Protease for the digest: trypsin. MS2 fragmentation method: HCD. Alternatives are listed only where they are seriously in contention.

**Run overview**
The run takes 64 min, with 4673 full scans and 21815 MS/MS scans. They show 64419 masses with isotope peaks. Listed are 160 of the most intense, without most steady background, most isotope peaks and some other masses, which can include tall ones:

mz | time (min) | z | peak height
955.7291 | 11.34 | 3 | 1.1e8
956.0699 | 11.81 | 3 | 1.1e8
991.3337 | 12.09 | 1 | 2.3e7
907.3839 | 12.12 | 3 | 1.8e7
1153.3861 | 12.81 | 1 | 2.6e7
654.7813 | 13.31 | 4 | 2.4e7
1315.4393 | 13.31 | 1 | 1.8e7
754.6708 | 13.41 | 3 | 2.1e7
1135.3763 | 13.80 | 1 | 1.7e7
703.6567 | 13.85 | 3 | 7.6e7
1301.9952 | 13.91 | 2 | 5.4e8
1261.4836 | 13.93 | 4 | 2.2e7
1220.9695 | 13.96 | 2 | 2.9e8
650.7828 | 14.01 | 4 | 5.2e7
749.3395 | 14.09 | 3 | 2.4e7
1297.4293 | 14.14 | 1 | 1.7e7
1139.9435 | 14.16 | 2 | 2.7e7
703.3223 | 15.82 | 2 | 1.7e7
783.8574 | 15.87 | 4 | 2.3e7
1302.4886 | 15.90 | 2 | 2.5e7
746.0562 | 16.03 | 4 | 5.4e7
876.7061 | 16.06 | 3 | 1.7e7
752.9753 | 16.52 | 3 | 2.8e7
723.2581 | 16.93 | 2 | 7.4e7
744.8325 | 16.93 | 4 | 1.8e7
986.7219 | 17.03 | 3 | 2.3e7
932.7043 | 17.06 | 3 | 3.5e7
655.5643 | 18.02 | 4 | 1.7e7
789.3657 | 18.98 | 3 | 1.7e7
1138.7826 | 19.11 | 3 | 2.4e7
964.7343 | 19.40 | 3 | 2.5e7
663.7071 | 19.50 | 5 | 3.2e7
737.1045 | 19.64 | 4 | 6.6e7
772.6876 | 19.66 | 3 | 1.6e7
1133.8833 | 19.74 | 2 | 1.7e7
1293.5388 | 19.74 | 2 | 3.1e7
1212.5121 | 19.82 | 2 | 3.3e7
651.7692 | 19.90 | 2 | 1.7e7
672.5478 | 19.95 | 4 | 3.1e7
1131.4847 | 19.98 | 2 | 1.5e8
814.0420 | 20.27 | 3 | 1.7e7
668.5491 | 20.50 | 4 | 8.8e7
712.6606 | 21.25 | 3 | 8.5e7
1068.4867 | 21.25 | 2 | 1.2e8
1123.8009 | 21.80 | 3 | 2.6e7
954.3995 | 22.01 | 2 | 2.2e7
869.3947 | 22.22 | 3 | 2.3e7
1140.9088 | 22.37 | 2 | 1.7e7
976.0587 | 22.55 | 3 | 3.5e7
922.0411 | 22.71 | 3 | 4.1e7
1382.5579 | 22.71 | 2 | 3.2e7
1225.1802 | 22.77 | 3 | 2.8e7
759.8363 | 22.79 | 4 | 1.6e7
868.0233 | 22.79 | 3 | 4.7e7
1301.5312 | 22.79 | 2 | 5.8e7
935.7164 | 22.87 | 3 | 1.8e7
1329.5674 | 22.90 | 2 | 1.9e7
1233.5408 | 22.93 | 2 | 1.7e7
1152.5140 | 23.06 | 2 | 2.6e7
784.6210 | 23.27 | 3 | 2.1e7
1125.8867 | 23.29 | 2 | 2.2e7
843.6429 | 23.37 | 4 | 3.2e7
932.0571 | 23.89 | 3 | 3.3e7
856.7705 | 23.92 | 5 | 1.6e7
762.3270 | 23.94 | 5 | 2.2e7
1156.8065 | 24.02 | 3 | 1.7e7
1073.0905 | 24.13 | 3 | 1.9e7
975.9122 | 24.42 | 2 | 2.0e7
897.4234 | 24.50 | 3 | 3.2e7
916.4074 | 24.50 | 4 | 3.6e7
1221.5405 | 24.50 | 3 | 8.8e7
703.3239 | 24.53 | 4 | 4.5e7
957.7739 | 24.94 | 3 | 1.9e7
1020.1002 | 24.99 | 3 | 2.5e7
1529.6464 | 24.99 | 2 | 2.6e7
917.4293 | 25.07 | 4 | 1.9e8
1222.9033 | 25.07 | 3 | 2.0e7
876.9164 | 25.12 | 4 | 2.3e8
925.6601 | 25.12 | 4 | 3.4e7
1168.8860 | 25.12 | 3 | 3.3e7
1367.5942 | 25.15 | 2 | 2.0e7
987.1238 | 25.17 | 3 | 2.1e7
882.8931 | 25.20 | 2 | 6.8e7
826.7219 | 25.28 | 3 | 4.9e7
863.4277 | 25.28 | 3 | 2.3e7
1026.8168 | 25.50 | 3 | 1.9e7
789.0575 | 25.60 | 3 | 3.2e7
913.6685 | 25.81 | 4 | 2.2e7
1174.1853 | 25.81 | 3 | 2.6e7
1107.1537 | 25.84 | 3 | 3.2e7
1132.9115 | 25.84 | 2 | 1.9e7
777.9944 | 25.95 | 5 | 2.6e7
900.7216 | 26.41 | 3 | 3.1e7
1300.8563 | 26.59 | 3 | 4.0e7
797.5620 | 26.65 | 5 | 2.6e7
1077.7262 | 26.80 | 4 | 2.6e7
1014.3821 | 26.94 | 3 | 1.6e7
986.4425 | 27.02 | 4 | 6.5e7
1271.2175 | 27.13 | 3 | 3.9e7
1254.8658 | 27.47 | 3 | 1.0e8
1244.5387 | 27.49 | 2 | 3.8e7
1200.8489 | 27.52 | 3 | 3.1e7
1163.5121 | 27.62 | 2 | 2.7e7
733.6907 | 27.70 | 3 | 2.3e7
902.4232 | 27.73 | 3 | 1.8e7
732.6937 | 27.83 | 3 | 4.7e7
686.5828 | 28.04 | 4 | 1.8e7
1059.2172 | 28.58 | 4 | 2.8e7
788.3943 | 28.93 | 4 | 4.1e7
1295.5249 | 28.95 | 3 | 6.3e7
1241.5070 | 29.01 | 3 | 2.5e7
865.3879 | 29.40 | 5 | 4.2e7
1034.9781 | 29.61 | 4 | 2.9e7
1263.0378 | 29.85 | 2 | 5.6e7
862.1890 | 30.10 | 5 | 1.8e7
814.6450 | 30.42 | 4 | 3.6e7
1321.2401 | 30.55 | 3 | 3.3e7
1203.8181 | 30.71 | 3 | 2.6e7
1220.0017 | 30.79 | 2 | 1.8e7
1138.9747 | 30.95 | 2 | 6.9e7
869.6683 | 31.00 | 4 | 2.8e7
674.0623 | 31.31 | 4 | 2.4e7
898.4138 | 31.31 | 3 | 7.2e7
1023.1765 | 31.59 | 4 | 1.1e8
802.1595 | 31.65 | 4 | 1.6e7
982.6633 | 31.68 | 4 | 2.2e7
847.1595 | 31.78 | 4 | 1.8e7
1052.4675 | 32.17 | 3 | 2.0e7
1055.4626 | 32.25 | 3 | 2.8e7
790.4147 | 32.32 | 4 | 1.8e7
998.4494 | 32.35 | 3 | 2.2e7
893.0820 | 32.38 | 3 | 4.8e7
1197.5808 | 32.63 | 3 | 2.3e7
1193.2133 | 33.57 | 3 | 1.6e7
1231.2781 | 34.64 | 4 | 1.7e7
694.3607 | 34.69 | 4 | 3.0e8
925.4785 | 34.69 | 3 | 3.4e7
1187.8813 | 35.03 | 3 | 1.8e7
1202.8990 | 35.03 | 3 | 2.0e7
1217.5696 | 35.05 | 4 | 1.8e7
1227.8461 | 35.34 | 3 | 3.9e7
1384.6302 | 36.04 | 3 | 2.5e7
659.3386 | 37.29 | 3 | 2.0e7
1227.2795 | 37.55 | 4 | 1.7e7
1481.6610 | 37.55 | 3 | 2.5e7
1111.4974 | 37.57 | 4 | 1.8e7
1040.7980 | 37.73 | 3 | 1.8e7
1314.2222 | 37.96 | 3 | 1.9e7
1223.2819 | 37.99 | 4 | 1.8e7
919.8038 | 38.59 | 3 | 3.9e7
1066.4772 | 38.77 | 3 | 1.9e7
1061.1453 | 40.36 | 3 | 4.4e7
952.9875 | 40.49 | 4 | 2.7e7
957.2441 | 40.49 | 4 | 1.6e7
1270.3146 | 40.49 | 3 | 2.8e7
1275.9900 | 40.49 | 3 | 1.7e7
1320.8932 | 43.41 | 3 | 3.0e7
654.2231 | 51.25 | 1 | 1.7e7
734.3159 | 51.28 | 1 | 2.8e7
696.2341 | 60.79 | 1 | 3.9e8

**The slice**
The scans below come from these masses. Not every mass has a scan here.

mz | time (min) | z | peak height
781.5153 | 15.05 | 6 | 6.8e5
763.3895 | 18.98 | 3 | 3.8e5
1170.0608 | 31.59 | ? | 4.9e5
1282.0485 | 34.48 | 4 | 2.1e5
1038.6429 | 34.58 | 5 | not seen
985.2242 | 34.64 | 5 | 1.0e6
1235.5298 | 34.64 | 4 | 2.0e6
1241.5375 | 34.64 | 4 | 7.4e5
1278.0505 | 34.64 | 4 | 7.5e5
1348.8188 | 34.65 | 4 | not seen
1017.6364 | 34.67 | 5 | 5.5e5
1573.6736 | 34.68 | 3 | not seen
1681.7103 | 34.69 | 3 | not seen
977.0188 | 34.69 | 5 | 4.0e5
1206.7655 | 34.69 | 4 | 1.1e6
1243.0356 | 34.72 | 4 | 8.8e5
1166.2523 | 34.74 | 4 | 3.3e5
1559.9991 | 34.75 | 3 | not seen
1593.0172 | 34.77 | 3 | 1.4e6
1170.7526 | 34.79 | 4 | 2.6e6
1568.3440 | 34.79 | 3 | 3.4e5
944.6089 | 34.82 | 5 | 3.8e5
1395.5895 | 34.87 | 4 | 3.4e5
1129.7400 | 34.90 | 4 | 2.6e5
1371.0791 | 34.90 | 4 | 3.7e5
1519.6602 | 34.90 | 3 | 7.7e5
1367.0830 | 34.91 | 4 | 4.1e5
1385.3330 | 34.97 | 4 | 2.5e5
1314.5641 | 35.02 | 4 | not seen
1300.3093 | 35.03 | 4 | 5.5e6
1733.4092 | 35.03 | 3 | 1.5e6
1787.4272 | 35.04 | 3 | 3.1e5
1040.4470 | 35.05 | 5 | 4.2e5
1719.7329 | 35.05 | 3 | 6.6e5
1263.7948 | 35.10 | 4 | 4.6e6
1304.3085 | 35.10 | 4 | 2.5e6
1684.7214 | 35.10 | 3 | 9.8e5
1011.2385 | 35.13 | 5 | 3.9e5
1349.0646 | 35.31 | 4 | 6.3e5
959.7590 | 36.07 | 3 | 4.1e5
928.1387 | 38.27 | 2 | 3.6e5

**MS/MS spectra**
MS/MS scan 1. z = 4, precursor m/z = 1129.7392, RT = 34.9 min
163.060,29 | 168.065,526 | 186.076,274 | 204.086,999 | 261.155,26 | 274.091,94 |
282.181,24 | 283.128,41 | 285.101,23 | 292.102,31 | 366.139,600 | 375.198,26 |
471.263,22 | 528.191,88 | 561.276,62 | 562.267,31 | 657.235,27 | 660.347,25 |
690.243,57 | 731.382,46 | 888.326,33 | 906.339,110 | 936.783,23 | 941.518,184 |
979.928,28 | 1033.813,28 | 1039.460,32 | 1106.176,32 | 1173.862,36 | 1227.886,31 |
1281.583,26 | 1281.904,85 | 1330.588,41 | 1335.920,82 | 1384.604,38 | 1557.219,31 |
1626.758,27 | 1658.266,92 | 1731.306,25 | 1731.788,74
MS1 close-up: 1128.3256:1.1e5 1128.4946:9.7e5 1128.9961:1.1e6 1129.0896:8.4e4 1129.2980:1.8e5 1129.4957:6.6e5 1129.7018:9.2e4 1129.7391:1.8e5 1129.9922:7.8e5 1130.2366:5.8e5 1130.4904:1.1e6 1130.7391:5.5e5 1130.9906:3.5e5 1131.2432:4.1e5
Peak assignments: none made
Peptide call: no reliable match

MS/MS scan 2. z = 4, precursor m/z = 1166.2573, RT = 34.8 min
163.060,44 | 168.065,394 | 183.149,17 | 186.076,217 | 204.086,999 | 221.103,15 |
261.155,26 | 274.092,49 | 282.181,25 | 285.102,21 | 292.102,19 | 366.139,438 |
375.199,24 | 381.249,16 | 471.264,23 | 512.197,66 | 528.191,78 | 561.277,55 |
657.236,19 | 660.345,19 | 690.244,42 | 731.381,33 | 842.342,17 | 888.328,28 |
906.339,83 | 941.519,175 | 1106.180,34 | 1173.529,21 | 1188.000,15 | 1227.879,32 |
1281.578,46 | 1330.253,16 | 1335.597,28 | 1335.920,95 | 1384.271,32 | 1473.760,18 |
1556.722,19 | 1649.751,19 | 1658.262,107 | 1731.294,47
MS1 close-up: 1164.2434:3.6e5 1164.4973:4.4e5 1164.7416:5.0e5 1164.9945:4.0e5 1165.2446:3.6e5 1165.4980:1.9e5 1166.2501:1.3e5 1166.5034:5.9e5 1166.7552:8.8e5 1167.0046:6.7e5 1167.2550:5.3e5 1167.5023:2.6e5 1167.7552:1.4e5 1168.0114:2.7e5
Peak assignments: none made
Peptide call: unknown

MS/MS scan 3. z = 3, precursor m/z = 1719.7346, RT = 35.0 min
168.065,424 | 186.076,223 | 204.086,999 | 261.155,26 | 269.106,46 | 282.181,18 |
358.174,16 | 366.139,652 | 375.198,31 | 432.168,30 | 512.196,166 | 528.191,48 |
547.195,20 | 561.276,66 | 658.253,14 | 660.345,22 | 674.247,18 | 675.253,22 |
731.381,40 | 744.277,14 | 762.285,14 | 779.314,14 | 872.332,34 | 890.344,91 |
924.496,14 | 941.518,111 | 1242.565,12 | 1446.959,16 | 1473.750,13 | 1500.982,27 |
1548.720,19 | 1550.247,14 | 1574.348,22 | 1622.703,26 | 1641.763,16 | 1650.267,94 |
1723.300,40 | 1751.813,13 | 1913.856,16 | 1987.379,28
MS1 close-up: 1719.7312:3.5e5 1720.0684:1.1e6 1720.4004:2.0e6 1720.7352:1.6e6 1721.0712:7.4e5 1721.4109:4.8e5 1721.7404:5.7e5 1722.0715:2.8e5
Peak assignments: oxonium HexNAc-2H2O 168.065, oxonium HexNAc-H2O 186.076, oxonium HexNAc 204.086, y3 261.155, b2 269.106, PIA internal 282.181, y4-NH3 358.174, oxonium HexHexNAc 366.139, y4 375.198, b3 432.168, oxonium HexHexNAcFuc 512.196, oxonium Hex2HexNAc 528.191, b4 547.195, y5 561.276, y6 660.345, b5 675.253, y7 731.381, b6-H2O 744.277, b6 762.285, b7-H2O 872.332, b7 890.344, y9-NH3 924.496, y9 941.518, y14 1473.750, Y0 2+ 1548.720, Y1 2+ 1650.267, Y4 2+ 1913.856
Peptide call: MHYDQSQPPYYNVTAM[Oxidation]NVPIAVWNGGK plus an N-glycan near 2061 Da; its composition is open (fairly confident)

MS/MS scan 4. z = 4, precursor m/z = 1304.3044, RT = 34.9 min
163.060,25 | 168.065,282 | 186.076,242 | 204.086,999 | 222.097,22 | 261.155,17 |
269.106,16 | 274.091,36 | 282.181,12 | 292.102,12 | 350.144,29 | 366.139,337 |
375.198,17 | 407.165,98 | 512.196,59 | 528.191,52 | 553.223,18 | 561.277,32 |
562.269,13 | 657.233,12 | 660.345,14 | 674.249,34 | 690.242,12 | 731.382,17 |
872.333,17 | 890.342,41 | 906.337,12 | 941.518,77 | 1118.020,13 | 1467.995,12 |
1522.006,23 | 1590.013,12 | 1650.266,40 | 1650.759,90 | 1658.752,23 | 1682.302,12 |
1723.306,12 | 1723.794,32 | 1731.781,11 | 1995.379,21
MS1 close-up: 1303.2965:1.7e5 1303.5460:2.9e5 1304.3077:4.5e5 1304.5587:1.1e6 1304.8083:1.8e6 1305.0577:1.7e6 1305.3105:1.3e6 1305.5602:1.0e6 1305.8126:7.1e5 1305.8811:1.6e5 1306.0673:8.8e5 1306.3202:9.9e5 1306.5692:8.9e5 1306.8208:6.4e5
Peak assignments: none made
Peptide call: none found

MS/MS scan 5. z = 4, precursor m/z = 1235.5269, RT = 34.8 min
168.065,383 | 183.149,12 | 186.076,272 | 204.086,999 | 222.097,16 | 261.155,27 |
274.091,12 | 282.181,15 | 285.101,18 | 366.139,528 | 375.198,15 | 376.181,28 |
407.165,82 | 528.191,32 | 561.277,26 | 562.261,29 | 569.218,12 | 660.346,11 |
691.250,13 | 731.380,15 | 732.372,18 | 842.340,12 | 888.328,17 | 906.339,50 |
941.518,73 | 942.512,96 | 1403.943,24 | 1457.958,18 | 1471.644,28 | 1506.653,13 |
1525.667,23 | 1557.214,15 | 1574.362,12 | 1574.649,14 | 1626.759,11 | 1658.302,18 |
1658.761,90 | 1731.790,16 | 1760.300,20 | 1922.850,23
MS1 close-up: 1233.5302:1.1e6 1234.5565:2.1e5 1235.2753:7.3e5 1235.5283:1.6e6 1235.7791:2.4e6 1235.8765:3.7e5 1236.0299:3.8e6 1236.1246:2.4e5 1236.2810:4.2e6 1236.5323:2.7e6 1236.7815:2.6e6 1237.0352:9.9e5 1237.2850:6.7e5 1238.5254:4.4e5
Peak assignments: none made
Peptide call: no confident match

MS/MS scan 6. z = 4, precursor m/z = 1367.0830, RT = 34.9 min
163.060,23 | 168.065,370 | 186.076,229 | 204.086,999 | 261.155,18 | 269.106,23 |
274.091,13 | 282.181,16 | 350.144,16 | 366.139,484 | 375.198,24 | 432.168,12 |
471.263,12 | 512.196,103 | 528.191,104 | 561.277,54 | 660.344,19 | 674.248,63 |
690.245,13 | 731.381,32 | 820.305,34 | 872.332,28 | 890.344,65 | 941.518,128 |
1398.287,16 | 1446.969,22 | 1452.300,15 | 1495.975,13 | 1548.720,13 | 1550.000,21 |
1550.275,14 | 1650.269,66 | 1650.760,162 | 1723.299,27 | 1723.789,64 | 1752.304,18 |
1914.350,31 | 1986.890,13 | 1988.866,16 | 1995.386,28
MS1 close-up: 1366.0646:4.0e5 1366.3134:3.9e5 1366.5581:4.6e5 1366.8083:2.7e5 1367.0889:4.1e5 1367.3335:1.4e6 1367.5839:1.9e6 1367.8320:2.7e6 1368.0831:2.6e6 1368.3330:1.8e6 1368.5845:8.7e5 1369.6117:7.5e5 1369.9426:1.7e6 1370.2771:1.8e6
Peak assignments: oxonium HexNAc-2H2O 168.065, oxonium HexNAc-H2O 186.076, oxonium HexNAc 204.086, y3 261.155, b2 269.106, oxonium NeuAc-H2O 274.091, PIA internal 282.181, oxonium HexHexNAc 366.139, y4 375.198, b3 432.168, y9 2+ 471.263, oxonium HexHexNAcFuc 512.196, oxonium Hex2HexNAc 528.191, y5 561.277, y6 660.344, y7 731.381, b7-H2O 872.332, b7 890.344, y9 941.518, Y0 2+ 1548.720, Y1 2+ 1650.269, Y1 2+ iso1 1650.760, Y1+Fuc 2+ 1723.299, Y1+Fuc 2+ iso1 1723.789
Peptide call: MHYDQSQPPYYNVTAM[Oxidation]NVPIAVWNGGK carrying about 2368 Da of N-glycan of unsettled composition, taking the precursor as the M+1 isotope peak (fairly confident)

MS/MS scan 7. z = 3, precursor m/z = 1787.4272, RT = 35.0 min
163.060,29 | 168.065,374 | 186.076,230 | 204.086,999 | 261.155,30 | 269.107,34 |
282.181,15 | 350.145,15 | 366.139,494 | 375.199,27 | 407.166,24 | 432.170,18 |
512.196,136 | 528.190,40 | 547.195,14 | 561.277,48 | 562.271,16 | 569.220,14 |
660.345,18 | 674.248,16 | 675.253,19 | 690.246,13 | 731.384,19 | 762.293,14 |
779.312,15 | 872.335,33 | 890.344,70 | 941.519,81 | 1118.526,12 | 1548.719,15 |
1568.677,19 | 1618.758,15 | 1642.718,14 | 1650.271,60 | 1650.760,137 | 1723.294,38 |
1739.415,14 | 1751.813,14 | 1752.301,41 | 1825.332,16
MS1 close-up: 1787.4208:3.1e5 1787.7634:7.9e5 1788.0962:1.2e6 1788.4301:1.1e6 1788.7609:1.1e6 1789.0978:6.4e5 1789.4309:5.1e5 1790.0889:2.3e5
Peak assignments: oxonium HexNAc-2H2O 168.065, oxonium HexNAc-H2O 186.076, oxonium HexNAc 204.086, y3 261.155, b2 269.107, PIA internal 282.181, oxonium HexHexNAc 366.139, y4 375.199, b3 432.170, oxonium HexHexNAcFuc 512.196, oxonium Hex2HexNAc 528.190, b4 547.195, y5 561.277, y6 660.345, b5 675.253, y7 731.384, b6 762.293, b7-H2O 872.335, b7 890.344, y9 941.519, Y0 2+ 1548.719, Y1 2+ 1650.271, Y1 2+ iso1 1650.760, Y1+Fuc 2+ 1723.294, Y2 2+ 1751.813, Y2 2+ iso1 1752.301
Peptide call: MHYDQSQPPYYNVTAM[Oxidation]NVPIAVWNGGK plus an N-glycan near 2264 Da; its composition is open (fairly confident)

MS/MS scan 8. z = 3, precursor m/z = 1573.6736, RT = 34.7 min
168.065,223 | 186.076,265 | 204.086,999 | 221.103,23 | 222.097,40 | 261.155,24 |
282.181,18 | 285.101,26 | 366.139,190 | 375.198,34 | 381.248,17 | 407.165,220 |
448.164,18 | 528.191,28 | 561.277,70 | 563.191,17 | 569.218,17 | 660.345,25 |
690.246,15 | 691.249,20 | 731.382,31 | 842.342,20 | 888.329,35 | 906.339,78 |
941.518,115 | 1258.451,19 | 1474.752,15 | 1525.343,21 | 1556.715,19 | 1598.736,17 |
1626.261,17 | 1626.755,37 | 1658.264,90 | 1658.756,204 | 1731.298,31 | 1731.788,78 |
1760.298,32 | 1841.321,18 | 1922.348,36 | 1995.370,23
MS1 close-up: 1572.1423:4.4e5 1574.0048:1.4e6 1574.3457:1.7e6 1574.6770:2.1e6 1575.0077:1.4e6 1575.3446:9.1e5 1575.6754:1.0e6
Peak assignments: none made
Peptide call: unassigned

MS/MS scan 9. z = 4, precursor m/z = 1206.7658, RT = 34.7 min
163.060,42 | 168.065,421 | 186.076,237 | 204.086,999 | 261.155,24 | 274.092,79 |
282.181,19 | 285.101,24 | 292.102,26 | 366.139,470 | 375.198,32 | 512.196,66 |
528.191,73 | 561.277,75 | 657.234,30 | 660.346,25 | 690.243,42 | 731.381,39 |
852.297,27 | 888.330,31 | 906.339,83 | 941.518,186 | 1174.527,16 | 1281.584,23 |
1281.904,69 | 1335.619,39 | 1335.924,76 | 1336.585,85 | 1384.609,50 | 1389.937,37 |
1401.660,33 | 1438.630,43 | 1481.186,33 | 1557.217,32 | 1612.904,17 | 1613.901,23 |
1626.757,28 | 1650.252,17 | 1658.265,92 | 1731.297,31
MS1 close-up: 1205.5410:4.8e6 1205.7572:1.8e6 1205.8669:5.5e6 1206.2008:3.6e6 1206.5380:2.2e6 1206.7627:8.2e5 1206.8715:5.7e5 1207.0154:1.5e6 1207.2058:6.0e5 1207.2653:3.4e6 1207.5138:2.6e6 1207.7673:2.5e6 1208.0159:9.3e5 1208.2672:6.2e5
Peak assignments: none made
Peptide call: no reliable match

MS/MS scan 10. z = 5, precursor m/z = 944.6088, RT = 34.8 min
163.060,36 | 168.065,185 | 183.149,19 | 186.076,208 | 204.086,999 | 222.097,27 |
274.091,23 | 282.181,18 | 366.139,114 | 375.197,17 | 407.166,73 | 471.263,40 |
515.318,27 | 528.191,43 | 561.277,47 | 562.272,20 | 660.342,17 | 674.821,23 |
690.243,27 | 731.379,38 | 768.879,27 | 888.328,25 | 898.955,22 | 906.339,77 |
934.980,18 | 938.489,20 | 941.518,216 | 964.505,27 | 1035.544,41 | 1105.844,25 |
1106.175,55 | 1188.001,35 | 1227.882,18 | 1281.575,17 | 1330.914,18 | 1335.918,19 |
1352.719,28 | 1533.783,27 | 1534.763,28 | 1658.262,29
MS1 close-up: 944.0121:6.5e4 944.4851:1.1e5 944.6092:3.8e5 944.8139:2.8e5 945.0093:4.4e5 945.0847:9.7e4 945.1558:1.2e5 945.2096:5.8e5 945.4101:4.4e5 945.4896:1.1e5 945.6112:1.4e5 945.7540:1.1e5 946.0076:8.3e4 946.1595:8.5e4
Peak assignments: none made
Peptide call: unassigned

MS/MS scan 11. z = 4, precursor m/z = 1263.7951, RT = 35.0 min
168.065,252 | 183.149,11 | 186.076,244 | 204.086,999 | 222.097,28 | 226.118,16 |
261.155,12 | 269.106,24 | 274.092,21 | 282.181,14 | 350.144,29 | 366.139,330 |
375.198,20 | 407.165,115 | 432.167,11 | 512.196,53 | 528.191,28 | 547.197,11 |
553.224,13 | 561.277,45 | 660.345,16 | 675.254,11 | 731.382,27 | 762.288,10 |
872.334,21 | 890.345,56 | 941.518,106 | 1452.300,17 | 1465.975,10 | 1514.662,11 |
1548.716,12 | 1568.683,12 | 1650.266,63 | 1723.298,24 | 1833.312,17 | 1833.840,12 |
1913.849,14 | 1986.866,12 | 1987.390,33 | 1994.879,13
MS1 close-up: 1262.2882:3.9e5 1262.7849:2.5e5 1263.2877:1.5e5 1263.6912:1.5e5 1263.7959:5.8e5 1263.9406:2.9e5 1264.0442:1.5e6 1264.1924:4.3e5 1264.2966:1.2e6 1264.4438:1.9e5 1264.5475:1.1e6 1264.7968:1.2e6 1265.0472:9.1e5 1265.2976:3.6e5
Peak assignments: oxonium HexNAc-2H2O 168.065, oxonium HexNAc-H2O 186.076, oxonium HexNAc 204.086, QP internal 226.118, y3 261.155, b2 269.106, PIA internal 282.181, oxonium HexHexNAc 366.139, y4 375.198, b3 432.167, oxonium HexHexNAcFuc 512.196, oxonium Hex2HexNAc 528.191, b4 547.197, y5 561.277, y6 660.345, b5 675.254, y7 731.382, b6 762.288, b7-H2O 872.334, b7 890.345, y9 941.518, Y0 2+ 1548.716, Y1 2+ 1650.266, Y1+Fuc 2+ 1723.298, Y4 2+ 1913.849, Y5 2+ 1994.879
Peptide call: MHYDQSQPPYYNVTAM[Oxidation]NVPIAVWNGGK, glycosylated (about 1956 Da of glycan, composition uncertain) (fairly confident)

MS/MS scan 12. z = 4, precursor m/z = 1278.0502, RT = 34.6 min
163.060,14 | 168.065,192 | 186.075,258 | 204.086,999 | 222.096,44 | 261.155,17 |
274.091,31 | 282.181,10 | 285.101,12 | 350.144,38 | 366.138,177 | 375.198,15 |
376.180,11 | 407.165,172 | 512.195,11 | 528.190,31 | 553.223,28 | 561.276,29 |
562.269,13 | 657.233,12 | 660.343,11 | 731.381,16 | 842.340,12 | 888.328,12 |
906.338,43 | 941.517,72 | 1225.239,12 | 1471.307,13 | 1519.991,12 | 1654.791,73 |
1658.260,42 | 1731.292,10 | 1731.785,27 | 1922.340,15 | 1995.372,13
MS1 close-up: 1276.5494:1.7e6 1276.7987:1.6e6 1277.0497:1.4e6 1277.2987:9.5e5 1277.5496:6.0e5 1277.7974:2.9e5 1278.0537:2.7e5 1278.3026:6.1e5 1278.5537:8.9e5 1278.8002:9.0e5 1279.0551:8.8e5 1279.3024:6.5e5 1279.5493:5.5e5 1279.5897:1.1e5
Peak assignments: none made
Peptide call: no confident match

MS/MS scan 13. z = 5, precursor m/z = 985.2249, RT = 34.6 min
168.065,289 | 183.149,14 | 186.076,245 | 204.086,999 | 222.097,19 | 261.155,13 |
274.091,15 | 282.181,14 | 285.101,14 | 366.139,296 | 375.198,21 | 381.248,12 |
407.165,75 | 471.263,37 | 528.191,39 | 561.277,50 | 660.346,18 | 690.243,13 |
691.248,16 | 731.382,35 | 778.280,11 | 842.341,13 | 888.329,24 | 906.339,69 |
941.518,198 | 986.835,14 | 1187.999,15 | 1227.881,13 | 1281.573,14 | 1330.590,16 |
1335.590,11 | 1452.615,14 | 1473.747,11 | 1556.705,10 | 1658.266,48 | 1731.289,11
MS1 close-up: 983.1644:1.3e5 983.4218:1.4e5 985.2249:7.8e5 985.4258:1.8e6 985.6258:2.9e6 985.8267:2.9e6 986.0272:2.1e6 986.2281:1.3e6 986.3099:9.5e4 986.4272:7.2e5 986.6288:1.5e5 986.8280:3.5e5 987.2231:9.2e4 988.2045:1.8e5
Peak assignments: none made
Peptide call: no confident match

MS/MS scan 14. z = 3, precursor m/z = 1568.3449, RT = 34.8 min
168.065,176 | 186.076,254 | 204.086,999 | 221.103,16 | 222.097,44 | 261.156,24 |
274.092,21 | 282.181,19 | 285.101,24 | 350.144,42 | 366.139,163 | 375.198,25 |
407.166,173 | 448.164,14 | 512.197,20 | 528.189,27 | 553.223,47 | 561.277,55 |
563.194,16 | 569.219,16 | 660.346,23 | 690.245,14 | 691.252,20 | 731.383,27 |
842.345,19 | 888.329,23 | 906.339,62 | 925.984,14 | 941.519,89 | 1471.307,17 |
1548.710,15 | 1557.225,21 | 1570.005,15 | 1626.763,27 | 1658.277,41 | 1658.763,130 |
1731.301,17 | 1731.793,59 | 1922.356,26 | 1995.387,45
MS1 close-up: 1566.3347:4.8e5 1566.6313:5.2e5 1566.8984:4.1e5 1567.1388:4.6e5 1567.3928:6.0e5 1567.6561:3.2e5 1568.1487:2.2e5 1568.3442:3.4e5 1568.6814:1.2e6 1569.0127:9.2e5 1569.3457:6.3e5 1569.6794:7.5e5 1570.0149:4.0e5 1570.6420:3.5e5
Peak assignments: none made
Peptide call: unidentified

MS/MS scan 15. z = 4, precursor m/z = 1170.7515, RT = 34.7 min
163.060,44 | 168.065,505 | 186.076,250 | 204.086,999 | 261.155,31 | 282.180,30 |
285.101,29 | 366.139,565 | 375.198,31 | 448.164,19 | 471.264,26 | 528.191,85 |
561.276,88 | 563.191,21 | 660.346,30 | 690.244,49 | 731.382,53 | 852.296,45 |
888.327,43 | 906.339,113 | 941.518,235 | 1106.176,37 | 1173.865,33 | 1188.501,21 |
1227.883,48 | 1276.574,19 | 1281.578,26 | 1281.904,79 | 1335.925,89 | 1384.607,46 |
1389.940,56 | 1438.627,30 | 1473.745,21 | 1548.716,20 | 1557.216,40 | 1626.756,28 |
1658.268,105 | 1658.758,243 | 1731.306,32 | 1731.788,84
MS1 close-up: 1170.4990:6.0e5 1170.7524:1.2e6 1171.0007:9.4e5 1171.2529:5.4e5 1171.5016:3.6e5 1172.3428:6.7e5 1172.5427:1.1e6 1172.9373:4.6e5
Peak assignments: none made
Peptide call: no reliable match

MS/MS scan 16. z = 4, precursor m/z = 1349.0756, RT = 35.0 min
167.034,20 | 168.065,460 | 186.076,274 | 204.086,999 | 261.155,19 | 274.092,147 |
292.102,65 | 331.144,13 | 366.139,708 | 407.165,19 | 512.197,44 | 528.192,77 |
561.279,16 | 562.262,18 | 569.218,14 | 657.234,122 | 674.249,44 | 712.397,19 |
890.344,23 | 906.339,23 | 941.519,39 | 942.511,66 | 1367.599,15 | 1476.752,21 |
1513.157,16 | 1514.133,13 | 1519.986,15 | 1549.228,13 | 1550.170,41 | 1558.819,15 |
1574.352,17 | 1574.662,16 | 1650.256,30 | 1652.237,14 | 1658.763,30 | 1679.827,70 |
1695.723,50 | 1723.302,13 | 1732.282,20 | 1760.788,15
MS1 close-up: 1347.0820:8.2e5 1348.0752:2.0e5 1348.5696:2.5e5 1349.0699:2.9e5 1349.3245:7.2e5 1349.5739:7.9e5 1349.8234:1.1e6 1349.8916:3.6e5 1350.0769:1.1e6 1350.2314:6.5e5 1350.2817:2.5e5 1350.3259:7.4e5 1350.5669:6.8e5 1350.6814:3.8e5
Peak assignments: none made
Peptide call: no reliable match

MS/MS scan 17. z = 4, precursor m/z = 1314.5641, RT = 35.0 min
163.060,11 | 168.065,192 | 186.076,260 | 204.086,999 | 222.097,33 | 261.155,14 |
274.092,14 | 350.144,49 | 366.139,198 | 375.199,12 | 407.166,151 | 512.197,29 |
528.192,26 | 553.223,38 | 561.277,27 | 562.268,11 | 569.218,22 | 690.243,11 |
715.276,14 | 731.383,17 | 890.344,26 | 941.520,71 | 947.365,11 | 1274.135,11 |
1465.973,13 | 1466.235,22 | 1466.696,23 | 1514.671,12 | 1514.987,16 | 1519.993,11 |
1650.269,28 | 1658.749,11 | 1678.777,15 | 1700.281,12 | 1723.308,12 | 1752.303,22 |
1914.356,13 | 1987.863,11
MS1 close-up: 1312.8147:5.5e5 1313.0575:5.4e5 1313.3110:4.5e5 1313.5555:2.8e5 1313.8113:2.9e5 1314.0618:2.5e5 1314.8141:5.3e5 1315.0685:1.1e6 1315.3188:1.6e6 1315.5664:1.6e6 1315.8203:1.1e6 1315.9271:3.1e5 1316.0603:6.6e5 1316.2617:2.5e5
Peak assignments: none made
Peptide call: no peptide assigned

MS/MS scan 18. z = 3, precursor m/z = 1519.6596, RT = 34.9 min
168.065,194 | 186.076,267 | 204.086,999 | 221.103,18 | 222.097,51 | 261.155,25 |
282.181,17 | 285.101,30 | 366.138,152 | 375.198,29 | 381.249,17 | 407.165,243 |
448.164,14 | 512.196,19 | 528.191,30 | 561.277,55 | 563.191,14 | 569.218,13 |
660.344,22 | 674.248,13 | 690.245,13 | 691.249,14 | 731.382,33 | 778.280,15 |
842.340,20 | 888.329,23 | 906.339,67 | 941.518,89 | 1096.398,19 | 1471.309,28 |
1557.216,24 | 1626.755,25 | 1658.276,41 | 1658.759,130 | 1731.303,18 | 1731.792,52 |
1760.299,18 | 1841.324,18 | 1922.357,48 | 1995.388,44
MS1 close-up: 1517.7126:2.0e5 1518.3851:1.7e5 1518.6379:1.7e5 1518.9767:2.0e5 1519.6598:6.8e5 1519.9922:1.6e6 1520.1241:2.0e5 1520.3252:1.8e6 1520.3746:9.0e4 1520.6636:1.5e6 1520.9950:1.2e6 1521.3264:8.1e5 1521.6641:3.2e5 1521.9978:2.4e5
Peak assignments: none made
Peptide call: none found

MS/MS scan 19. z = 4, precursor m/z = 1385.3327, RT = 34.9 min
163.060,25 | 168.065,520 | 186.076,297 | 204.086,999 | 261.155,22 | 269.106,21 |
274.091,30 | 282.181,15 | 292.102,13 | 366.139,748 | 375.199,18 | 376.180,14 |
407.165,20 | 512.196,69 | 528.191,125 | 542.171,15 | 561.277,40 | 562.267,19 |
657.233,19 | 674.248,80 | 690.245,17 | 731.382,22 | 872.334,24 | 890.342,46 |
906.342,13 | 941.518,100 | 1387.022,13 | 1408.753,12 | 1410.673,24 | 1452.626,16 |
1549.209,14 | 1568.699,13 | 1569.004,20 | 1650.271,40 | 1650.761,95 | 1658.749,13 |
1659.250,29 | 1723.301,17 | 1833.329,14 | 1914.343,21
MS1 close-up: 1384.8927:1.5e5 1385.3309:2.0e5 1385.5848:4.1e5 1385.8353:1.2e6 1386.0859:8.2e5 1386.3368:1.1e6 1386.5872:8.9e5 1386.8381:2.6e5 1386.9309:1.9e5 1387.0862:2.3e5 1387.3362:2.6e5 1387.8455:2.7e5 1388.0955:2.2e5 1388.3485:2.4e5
Peak assignments: oxonium HexNAc-2H2O 168.065, oxonium HexNAc-H2O 186.076, oxonium HexNAc 204.086, y3 261.155, b2 269.106, PIA internal 282.181, oxonium HexHexNAc 366.139, y4 375.199, oxonium HexHexNAcFuc 512.196, oxonium Hex2HexNAc 528.191, y5 561.277, y7 731.382, b7-H2O 872.334, b7 890.342, y9 941.518, Y1 2+ 1650.271, Y1 2+ iso1 1650.761, Y1+Fuc 2+ 1723.301
Peptide call: MHYDQSQPPYYNVTAM[Oxidation]NVPIAVWNGGK, glycosylated (about 2442 Da of glycan, composition uncertain) (fairly confident)

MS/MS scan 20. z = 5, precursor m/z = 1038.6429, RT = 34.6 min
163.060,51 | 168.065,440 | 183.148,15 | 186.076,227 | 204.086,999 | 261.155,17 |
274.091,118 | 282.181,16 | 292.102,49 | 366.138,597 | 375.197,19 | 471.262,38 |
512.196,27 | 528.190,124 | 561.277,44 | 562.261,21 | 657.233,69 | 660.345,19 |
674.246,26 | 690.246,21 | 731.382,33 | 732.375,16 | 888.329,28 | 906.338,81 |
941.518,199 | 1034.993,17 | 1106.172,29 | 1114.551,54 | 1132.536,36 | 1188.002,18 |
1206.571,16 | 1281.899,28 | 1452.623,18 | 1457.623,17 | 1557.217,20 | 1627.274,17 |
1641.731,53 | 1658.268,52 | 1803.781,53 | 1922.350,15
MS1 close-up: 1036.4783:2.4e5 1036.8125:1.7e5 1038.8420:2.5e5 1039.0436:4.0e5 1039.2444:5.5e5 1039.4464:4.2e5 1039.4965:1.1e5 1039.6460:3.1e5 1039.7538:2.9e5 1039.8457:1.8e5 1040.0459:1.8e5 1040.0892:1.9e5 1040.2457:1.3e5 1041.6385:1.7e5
Peak assignments: none made
Peptide call: unidentified

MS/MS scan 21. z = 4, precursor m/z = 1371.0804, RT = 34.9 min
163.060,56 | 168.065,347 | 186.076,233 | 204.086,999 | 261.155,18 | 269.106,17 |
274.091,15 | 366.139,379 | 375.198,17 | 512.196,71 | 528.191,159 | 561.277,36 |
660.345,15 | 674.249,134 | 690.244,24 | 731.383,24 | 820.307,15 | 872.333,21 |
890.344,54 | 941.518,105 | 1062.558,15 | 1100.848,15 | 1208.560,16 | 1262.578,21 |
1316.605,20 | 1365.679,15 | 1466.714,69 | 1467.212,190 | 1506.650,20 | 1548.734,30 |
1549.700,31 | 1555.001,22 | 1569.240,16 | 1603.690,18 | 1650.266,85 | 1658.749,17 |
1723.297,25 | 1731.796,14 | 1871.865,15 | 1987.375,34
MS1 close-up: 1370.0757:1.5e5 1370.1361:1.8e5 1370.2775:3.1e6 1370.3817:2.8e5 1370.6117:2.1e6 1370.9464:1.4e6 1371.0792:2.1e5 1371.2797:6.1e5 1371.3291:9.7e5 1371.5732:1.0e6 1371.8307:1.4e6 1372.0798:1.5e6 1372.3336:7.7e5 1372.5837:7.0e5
Peak assignments: oxonium HexNAc-2H2O 168.065, oxonium HexNAc-H2O 186.076, oxonium HexNAc 204.086, y3 261.155, b2 269.106, oxonium HexHexNAc 366.139, y4 375.198, oxonium HexHexNAcFuc 512.196, oxonium Hex2HexNAc 528.191, y5 561.277, y6 660.345, y7 731.383, b7-H2O 872.333, b7 890.344, y9 941.518, Y1 2+ 1650.266, Y1+Fuc 2+ 1723.297
Peptide call: MHYDQSQPPYYNVTAM[Oxidation]NVPIAVWNGGK, glycosylated (about 2385 Da of glycan, composition uncertain) (fairly confident)

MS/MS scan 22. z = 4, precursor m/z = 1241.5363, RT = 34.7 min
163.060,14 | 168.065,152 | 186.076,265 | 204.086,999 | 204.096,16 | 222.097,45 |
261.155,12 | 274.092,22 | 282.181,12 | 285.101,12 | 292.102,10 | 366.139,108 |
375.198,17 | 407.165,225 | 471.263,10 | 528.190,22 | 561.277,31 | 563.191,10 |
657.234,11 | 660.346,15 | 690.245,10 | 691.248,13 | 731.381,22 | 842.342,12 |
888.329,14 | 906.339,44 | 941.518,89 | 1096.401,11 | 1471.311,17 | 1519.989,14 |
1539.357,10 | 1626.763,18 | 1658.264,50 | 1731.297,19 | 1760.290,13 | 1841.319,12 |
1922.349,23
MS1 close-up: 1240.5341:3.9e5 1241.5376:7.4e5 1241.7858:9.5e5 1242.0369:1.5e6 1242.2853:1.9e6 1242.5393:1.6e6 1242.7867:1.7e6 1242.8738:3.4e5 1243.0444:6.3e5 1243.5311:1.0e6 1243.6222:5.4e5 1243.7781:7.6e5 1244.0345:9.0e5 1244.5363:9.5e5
Peak assignments: none made
Peptide call: none found

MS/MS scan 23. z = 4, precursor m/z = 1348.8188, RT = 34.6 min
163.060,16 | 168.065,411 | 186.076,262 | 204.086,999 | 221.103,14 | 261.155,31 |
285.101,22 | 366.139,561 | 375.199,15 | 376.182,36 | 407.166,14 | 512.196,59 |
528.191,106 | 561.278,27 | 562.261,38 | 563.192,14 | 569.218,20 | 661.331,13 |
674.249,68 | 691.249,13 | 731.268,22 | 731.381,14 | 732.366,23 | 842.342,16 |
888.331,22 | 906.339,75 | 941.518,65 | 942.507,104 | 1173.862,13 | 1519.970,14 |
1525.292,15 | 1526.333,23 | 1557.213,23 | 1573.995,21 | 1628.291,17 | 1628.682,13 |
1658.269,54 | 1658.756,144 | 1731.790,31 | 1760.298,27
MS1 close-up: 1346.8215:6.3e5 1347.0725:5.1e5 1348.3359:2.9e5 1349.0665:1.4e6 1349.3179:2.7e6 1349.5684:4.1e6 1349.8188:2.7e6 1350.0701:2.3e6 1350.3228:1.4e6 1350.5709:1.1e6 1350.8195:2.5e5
Peak assignments: none made
Peptide call: no reliable match

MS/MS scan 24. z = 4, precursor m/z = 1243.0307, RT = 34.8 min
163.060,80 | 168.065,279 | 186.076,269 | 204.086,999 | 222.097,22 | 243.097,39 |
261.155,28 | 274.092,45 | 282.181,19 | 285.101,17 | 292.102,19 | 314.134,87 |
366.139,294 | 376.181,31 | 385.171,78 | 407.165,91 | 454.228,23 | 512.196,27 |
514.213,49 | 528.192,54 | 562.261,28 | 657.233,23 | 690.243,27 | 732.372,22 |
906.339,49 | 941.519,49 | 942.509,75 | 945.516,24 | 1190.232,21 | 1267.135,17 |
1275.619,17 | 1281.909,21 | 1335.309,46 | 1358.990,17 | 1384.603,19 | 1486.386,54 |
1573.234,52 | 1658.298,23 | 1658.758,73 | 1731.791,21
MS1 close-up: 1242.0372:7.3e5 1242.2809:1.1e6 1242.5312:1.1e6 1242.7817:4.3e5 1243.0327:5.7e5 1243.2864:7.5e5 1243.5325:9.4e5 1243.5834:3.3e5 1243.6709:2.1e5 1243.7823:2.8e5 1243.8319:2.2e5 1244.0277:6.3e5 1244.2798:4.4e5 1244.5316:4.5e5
Peak assignments: none made
Peptide call: unassigned

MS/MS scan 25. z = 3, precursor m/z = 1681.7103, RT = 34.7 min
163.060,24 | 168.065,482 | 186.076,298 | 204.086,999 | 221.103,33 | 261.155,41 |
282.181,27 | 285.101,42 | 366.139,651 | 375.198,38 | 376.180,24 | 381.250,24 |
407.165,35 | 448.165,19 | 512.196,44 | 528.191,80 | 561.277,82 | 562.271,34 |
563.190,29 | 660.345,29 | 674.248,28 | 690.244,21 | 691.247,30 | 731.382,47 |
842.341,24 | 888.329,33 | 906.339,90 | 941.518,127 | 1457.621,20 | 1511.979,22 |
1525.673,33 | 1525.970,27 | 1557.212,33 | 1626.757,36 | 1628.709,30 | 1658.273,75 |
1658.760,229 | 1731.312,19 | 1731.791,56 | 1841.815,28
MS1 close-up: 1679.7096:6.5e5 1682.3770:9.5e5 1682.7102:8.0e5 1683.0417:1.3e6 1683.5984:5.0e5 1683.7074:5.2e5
Peak assignments: none made
Peptide call: not identified

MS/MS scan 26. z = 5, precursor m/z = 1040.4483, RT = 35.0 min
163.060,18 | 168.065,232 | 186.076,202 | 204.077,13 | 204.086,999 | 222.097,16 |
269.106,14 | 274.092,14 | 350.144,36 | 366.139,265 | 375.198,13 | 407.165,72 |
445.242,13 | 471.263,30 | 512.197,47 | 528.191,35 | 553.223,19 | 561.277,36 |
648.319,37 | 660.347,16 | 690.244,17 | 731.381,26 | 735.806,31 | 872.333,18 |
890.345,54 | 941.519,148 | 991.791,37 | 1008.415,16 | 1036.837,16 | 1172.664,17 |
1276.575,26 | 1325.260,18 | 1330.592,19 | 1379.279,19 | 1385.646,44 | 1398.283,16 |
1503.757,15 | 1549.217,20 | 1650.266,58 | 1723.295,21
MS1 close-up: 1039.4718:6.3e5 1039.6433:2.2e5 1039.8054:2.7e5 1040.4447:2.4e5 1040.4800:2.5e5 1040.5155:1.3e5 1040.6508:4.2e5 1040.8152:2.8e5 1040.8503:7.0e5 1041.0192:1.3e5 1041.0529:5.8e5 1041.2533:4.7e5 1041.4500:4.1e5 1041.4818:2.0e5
Peak assignments: oxonium HexNAc-2H2O 168.065, oxonium HexNAc-H2O 186.076, oxonium HexNAc 204.086, b2 269.106, oxonium HexHexNAc 366.139, y4 375.198, y9 2+ 471.263, oxonium HexHexNAcFuc 512.197, oxonium Hex2HexNAc 528.191, y5 561.277, y6 660.347, y7 731.381, b7-H2O 872.333, b7 890.345, y9 941.519, Y1 2+ 1650.266, Y1+Fuc 2+ 1723.295
Peptide call: MHYDQSQPPYYNVTAM[Oxidation]NVPIAVWNGGK carrying about 2102 Da of N-glycan of unsettled composition (fairly confident)

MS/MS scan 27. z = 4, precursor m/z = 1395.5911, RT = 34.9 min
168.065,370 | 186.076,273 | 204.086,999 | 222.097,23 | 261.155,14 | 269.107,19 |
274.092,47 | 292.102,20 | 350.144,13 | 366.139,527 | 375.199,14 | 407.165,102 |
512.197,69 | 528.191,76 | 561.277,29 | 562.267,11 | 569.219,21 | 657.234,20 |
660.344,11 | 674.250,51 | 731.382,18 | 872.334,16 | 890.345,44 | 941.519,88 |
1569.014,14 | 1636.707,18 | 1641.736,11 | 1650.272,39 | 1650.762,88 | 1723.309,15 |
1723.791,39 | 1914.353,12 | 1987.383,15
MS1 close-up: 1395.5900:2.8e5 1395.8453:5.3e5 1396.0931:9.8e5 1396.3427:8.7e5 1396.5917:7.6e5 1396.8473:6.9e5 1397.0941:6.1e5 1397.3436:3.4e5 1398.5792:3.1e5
Peak assignments: none made
Peptide call: not identified

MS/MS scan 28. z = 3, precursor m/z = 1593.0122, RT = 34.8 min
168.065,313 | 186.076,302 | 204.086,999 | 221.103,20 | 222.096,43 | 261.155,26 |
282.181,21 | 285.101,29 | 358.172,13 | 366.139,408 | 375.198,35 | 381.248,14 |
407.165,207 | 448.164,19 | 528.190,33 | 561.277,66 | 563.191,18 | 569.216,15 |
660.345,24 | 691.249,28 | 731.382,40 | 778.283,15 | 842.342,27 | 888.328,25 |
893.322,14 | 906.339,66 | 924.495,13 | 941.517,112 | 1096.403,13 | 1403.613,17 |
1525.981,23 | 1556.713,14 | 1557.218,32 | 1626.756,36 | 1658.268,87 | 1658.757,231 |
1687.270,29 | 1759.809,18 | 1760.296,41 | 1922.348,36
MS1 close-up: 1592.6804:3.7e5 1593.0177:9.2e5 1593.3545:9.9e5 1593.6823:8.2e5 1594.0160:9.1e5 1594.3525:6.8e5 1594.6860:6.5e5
Peak assignments: none made
Peptide call: unknown

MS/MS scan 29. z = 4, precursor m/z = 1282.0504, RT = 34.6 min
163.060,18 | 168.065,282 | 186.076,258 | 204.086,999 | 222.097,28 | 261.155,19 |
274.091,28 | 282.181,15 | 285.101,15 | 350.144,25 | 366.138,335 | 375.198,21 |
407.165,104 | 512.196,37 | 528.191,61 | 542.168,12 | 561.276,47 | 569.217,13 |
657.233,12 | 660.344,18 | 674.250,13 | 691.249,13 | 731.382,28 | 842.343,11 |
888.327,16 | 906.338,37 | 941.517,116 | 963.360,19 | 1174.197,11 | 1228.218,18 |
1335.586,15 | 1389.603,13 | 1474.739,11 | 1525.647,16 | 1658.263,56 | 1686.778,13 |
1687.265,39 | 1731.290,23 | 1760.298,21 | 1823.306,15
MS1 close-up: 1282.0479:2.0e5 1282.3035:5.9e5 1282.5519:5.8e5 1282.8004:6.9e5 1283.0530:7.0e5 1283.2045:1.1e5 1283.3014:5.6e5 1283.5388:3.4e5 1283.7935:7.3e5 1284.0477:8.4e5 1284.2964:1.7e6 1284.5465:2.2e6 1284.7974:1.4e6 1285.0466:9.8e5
Peak assignments: none made
Peptide call: no reliable match

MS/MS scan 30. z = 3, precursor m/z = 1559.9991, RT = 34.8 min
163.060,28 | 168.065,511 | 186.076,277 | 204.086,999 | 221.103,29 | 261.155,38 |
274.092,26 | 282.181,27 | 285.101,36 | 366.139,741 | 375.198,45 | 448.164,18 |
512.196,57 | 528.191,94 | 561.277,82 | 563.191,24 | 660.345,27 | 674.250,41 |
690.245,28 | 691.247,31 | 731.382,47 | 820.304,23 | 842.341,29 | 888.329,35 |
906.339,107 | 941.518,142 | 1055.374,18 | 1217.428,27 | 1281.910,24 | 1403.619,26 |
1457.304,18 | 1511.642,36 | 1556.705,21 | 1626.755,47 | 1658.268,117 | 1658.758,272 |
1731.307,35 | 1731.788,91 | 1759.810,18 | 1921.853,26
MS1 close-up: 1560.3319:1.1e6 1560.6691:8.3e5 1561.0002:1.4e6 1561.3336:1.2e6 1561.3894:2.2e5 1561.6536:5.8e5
Peak assignments: none made
Peptide call: not identified

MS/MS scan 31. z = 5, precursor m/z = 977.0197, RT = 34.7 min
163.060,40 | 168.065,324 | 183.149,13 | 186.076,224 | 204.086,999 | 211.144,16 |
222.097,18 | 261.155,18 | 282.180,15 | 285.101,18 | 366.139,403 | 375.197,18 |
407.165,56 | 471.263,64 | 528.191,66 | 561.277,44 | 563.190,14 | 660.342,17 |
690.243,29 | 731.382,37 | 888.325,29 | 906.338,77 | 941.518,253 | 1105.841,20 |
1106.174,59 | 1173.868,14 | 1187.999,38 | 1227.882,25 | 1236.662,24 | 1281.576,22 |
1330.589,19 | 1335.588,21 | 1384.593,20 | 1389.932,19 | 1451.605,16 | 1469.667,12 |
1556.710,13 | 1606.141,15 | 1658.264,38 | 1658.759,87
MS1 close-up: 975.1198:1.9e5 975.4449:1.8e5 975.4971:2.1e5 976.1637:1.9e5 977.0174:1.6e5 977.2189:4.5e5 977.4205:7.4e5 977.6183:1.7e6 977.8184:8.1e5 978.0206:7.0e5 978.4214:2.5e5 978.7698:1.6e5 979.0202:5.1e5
Peak assignments: none made
Peptide call: unidentified

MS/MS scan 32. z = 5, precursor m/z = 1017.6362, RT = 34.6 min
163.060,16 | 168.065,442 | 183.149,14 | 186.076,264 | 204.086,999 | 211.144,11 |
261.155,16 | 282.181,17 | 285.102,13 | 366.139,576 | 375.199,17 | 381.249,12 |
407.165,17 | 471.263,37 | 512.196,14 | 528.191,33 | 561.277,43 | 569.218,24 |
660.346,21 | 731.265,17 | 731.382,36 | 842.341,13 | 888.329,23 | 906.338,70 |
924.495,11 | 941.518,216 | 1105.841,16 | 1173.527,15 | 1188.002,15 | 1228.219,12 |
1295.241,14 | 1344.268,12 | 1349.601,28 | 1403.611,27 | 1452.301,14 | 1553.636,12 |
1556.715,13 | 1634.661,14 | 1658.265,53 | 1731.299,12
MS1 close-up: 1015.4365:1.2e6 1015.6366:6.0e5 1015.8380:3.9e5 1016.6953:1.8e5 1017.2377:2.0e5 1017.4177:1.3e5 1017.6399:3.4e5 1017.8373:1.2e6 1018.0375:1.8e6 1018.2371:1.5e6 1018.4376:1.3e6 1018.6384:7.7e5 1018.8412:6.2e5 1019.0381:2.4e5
Peak assignments: none made
Peptide call: no peptide assigned

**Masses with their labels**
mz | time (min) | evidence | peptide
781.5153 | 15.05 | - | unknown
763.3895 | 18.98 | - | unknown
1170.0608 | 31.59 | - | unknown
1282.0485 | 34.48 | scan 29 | unknown
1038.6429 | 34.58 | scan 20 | unknown
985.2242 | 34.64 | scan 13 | unknown
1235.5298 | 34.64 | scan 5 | unknown
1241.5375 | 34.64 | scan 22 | unknown
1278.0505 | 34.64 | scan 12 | unknown
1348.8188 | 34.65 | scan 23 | unknown
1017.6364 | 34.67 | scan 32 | unknown
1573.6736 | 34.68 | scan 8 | unknown
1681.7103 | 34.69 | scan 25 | unknown
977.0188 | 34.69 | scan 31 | unknown
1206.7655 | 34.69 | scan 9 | unknown
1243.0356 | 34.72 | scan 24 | unknown
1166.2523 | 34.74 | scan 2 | unknown
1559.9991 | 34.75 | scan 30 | unknown
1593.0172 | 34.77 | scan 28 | unknown
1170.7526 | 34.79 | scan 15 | unknown
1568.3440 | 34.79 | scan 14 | unknown
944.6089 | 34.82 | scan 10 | unknown
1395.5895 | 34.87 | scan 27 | unknown
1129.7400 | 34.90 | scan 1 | unknown
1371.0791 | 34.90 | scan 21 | MHYDQSQPPYYNVTAM[Oxidation]NVPIAVWNGGK carrying about 2385 Da of N-glycan of unsettled composition
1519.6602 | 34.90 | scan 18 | unknown
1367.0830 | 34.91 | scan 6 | MHYDQSQPPYYNVTAM[Oxidation]NVPIAVWNGGK with an N-glycan of about 2368 Da, composition not settled, taking the precursor as the M+1 isotope peak
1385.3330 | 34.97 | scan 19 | MHYDQSQPPYYNVTAM[Oxidation]NVPIAVWNGGK, glycosylated (about 2442 Da of glycan, composition uncertain)
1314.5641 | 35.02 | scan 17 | unknown
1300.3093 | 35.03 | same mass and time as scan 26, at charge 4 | MHYDQSQPPYYNVTAM[Oxidation]NVPIAVWNGGK with an N-glycan of about 2102 Da, composition not settled
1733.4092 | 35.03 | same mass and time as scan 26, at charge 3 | MHYDQSQPPYYNVTAM[Oxidation]NVPIAVWNGGK with an N-glycan of about 2102 Da, composition not settled
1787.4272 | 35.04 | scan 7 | MHYDQSQPPYYNVTAM[Oxidation]NVPIAVWNGGK, glycosylated (about 2264 Da of glycan, composition uncertain)
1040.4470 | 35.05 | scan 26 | MHYDQSQPPYYNVTAM[Oxidation]NVPIAVWNGGK with an N-glycan of about 2102 Da, composition not settled
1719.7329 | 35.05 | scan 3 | MHYDQSQPPYYNVTAM[Oxidation]NVPIAVWNGGK plus an N-glycan near 2061 Da; its composition is open
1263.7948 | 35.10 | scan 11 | MHYDQSQPPYYNVTAM[Oxidation]NVPIAVWNGGK with an N-glycan of about 1956 Da, composition not settled
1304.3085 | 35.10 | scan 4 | unknown
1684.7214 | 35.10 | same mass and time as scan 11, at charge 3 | MHYDQSQPPYYNVTAM[Oxidation]NVPIAVWNGGK carrying about 1956 Da of N-glycan of unsettled composition
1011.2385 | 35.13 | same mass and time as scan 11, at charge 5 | MHYDQSQPPYYNVTAM[Oxidation]NVPIAVWNGGK carrying about 1956 Da of N-glycan of unsettled composition
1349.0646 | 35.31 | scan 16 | unknown
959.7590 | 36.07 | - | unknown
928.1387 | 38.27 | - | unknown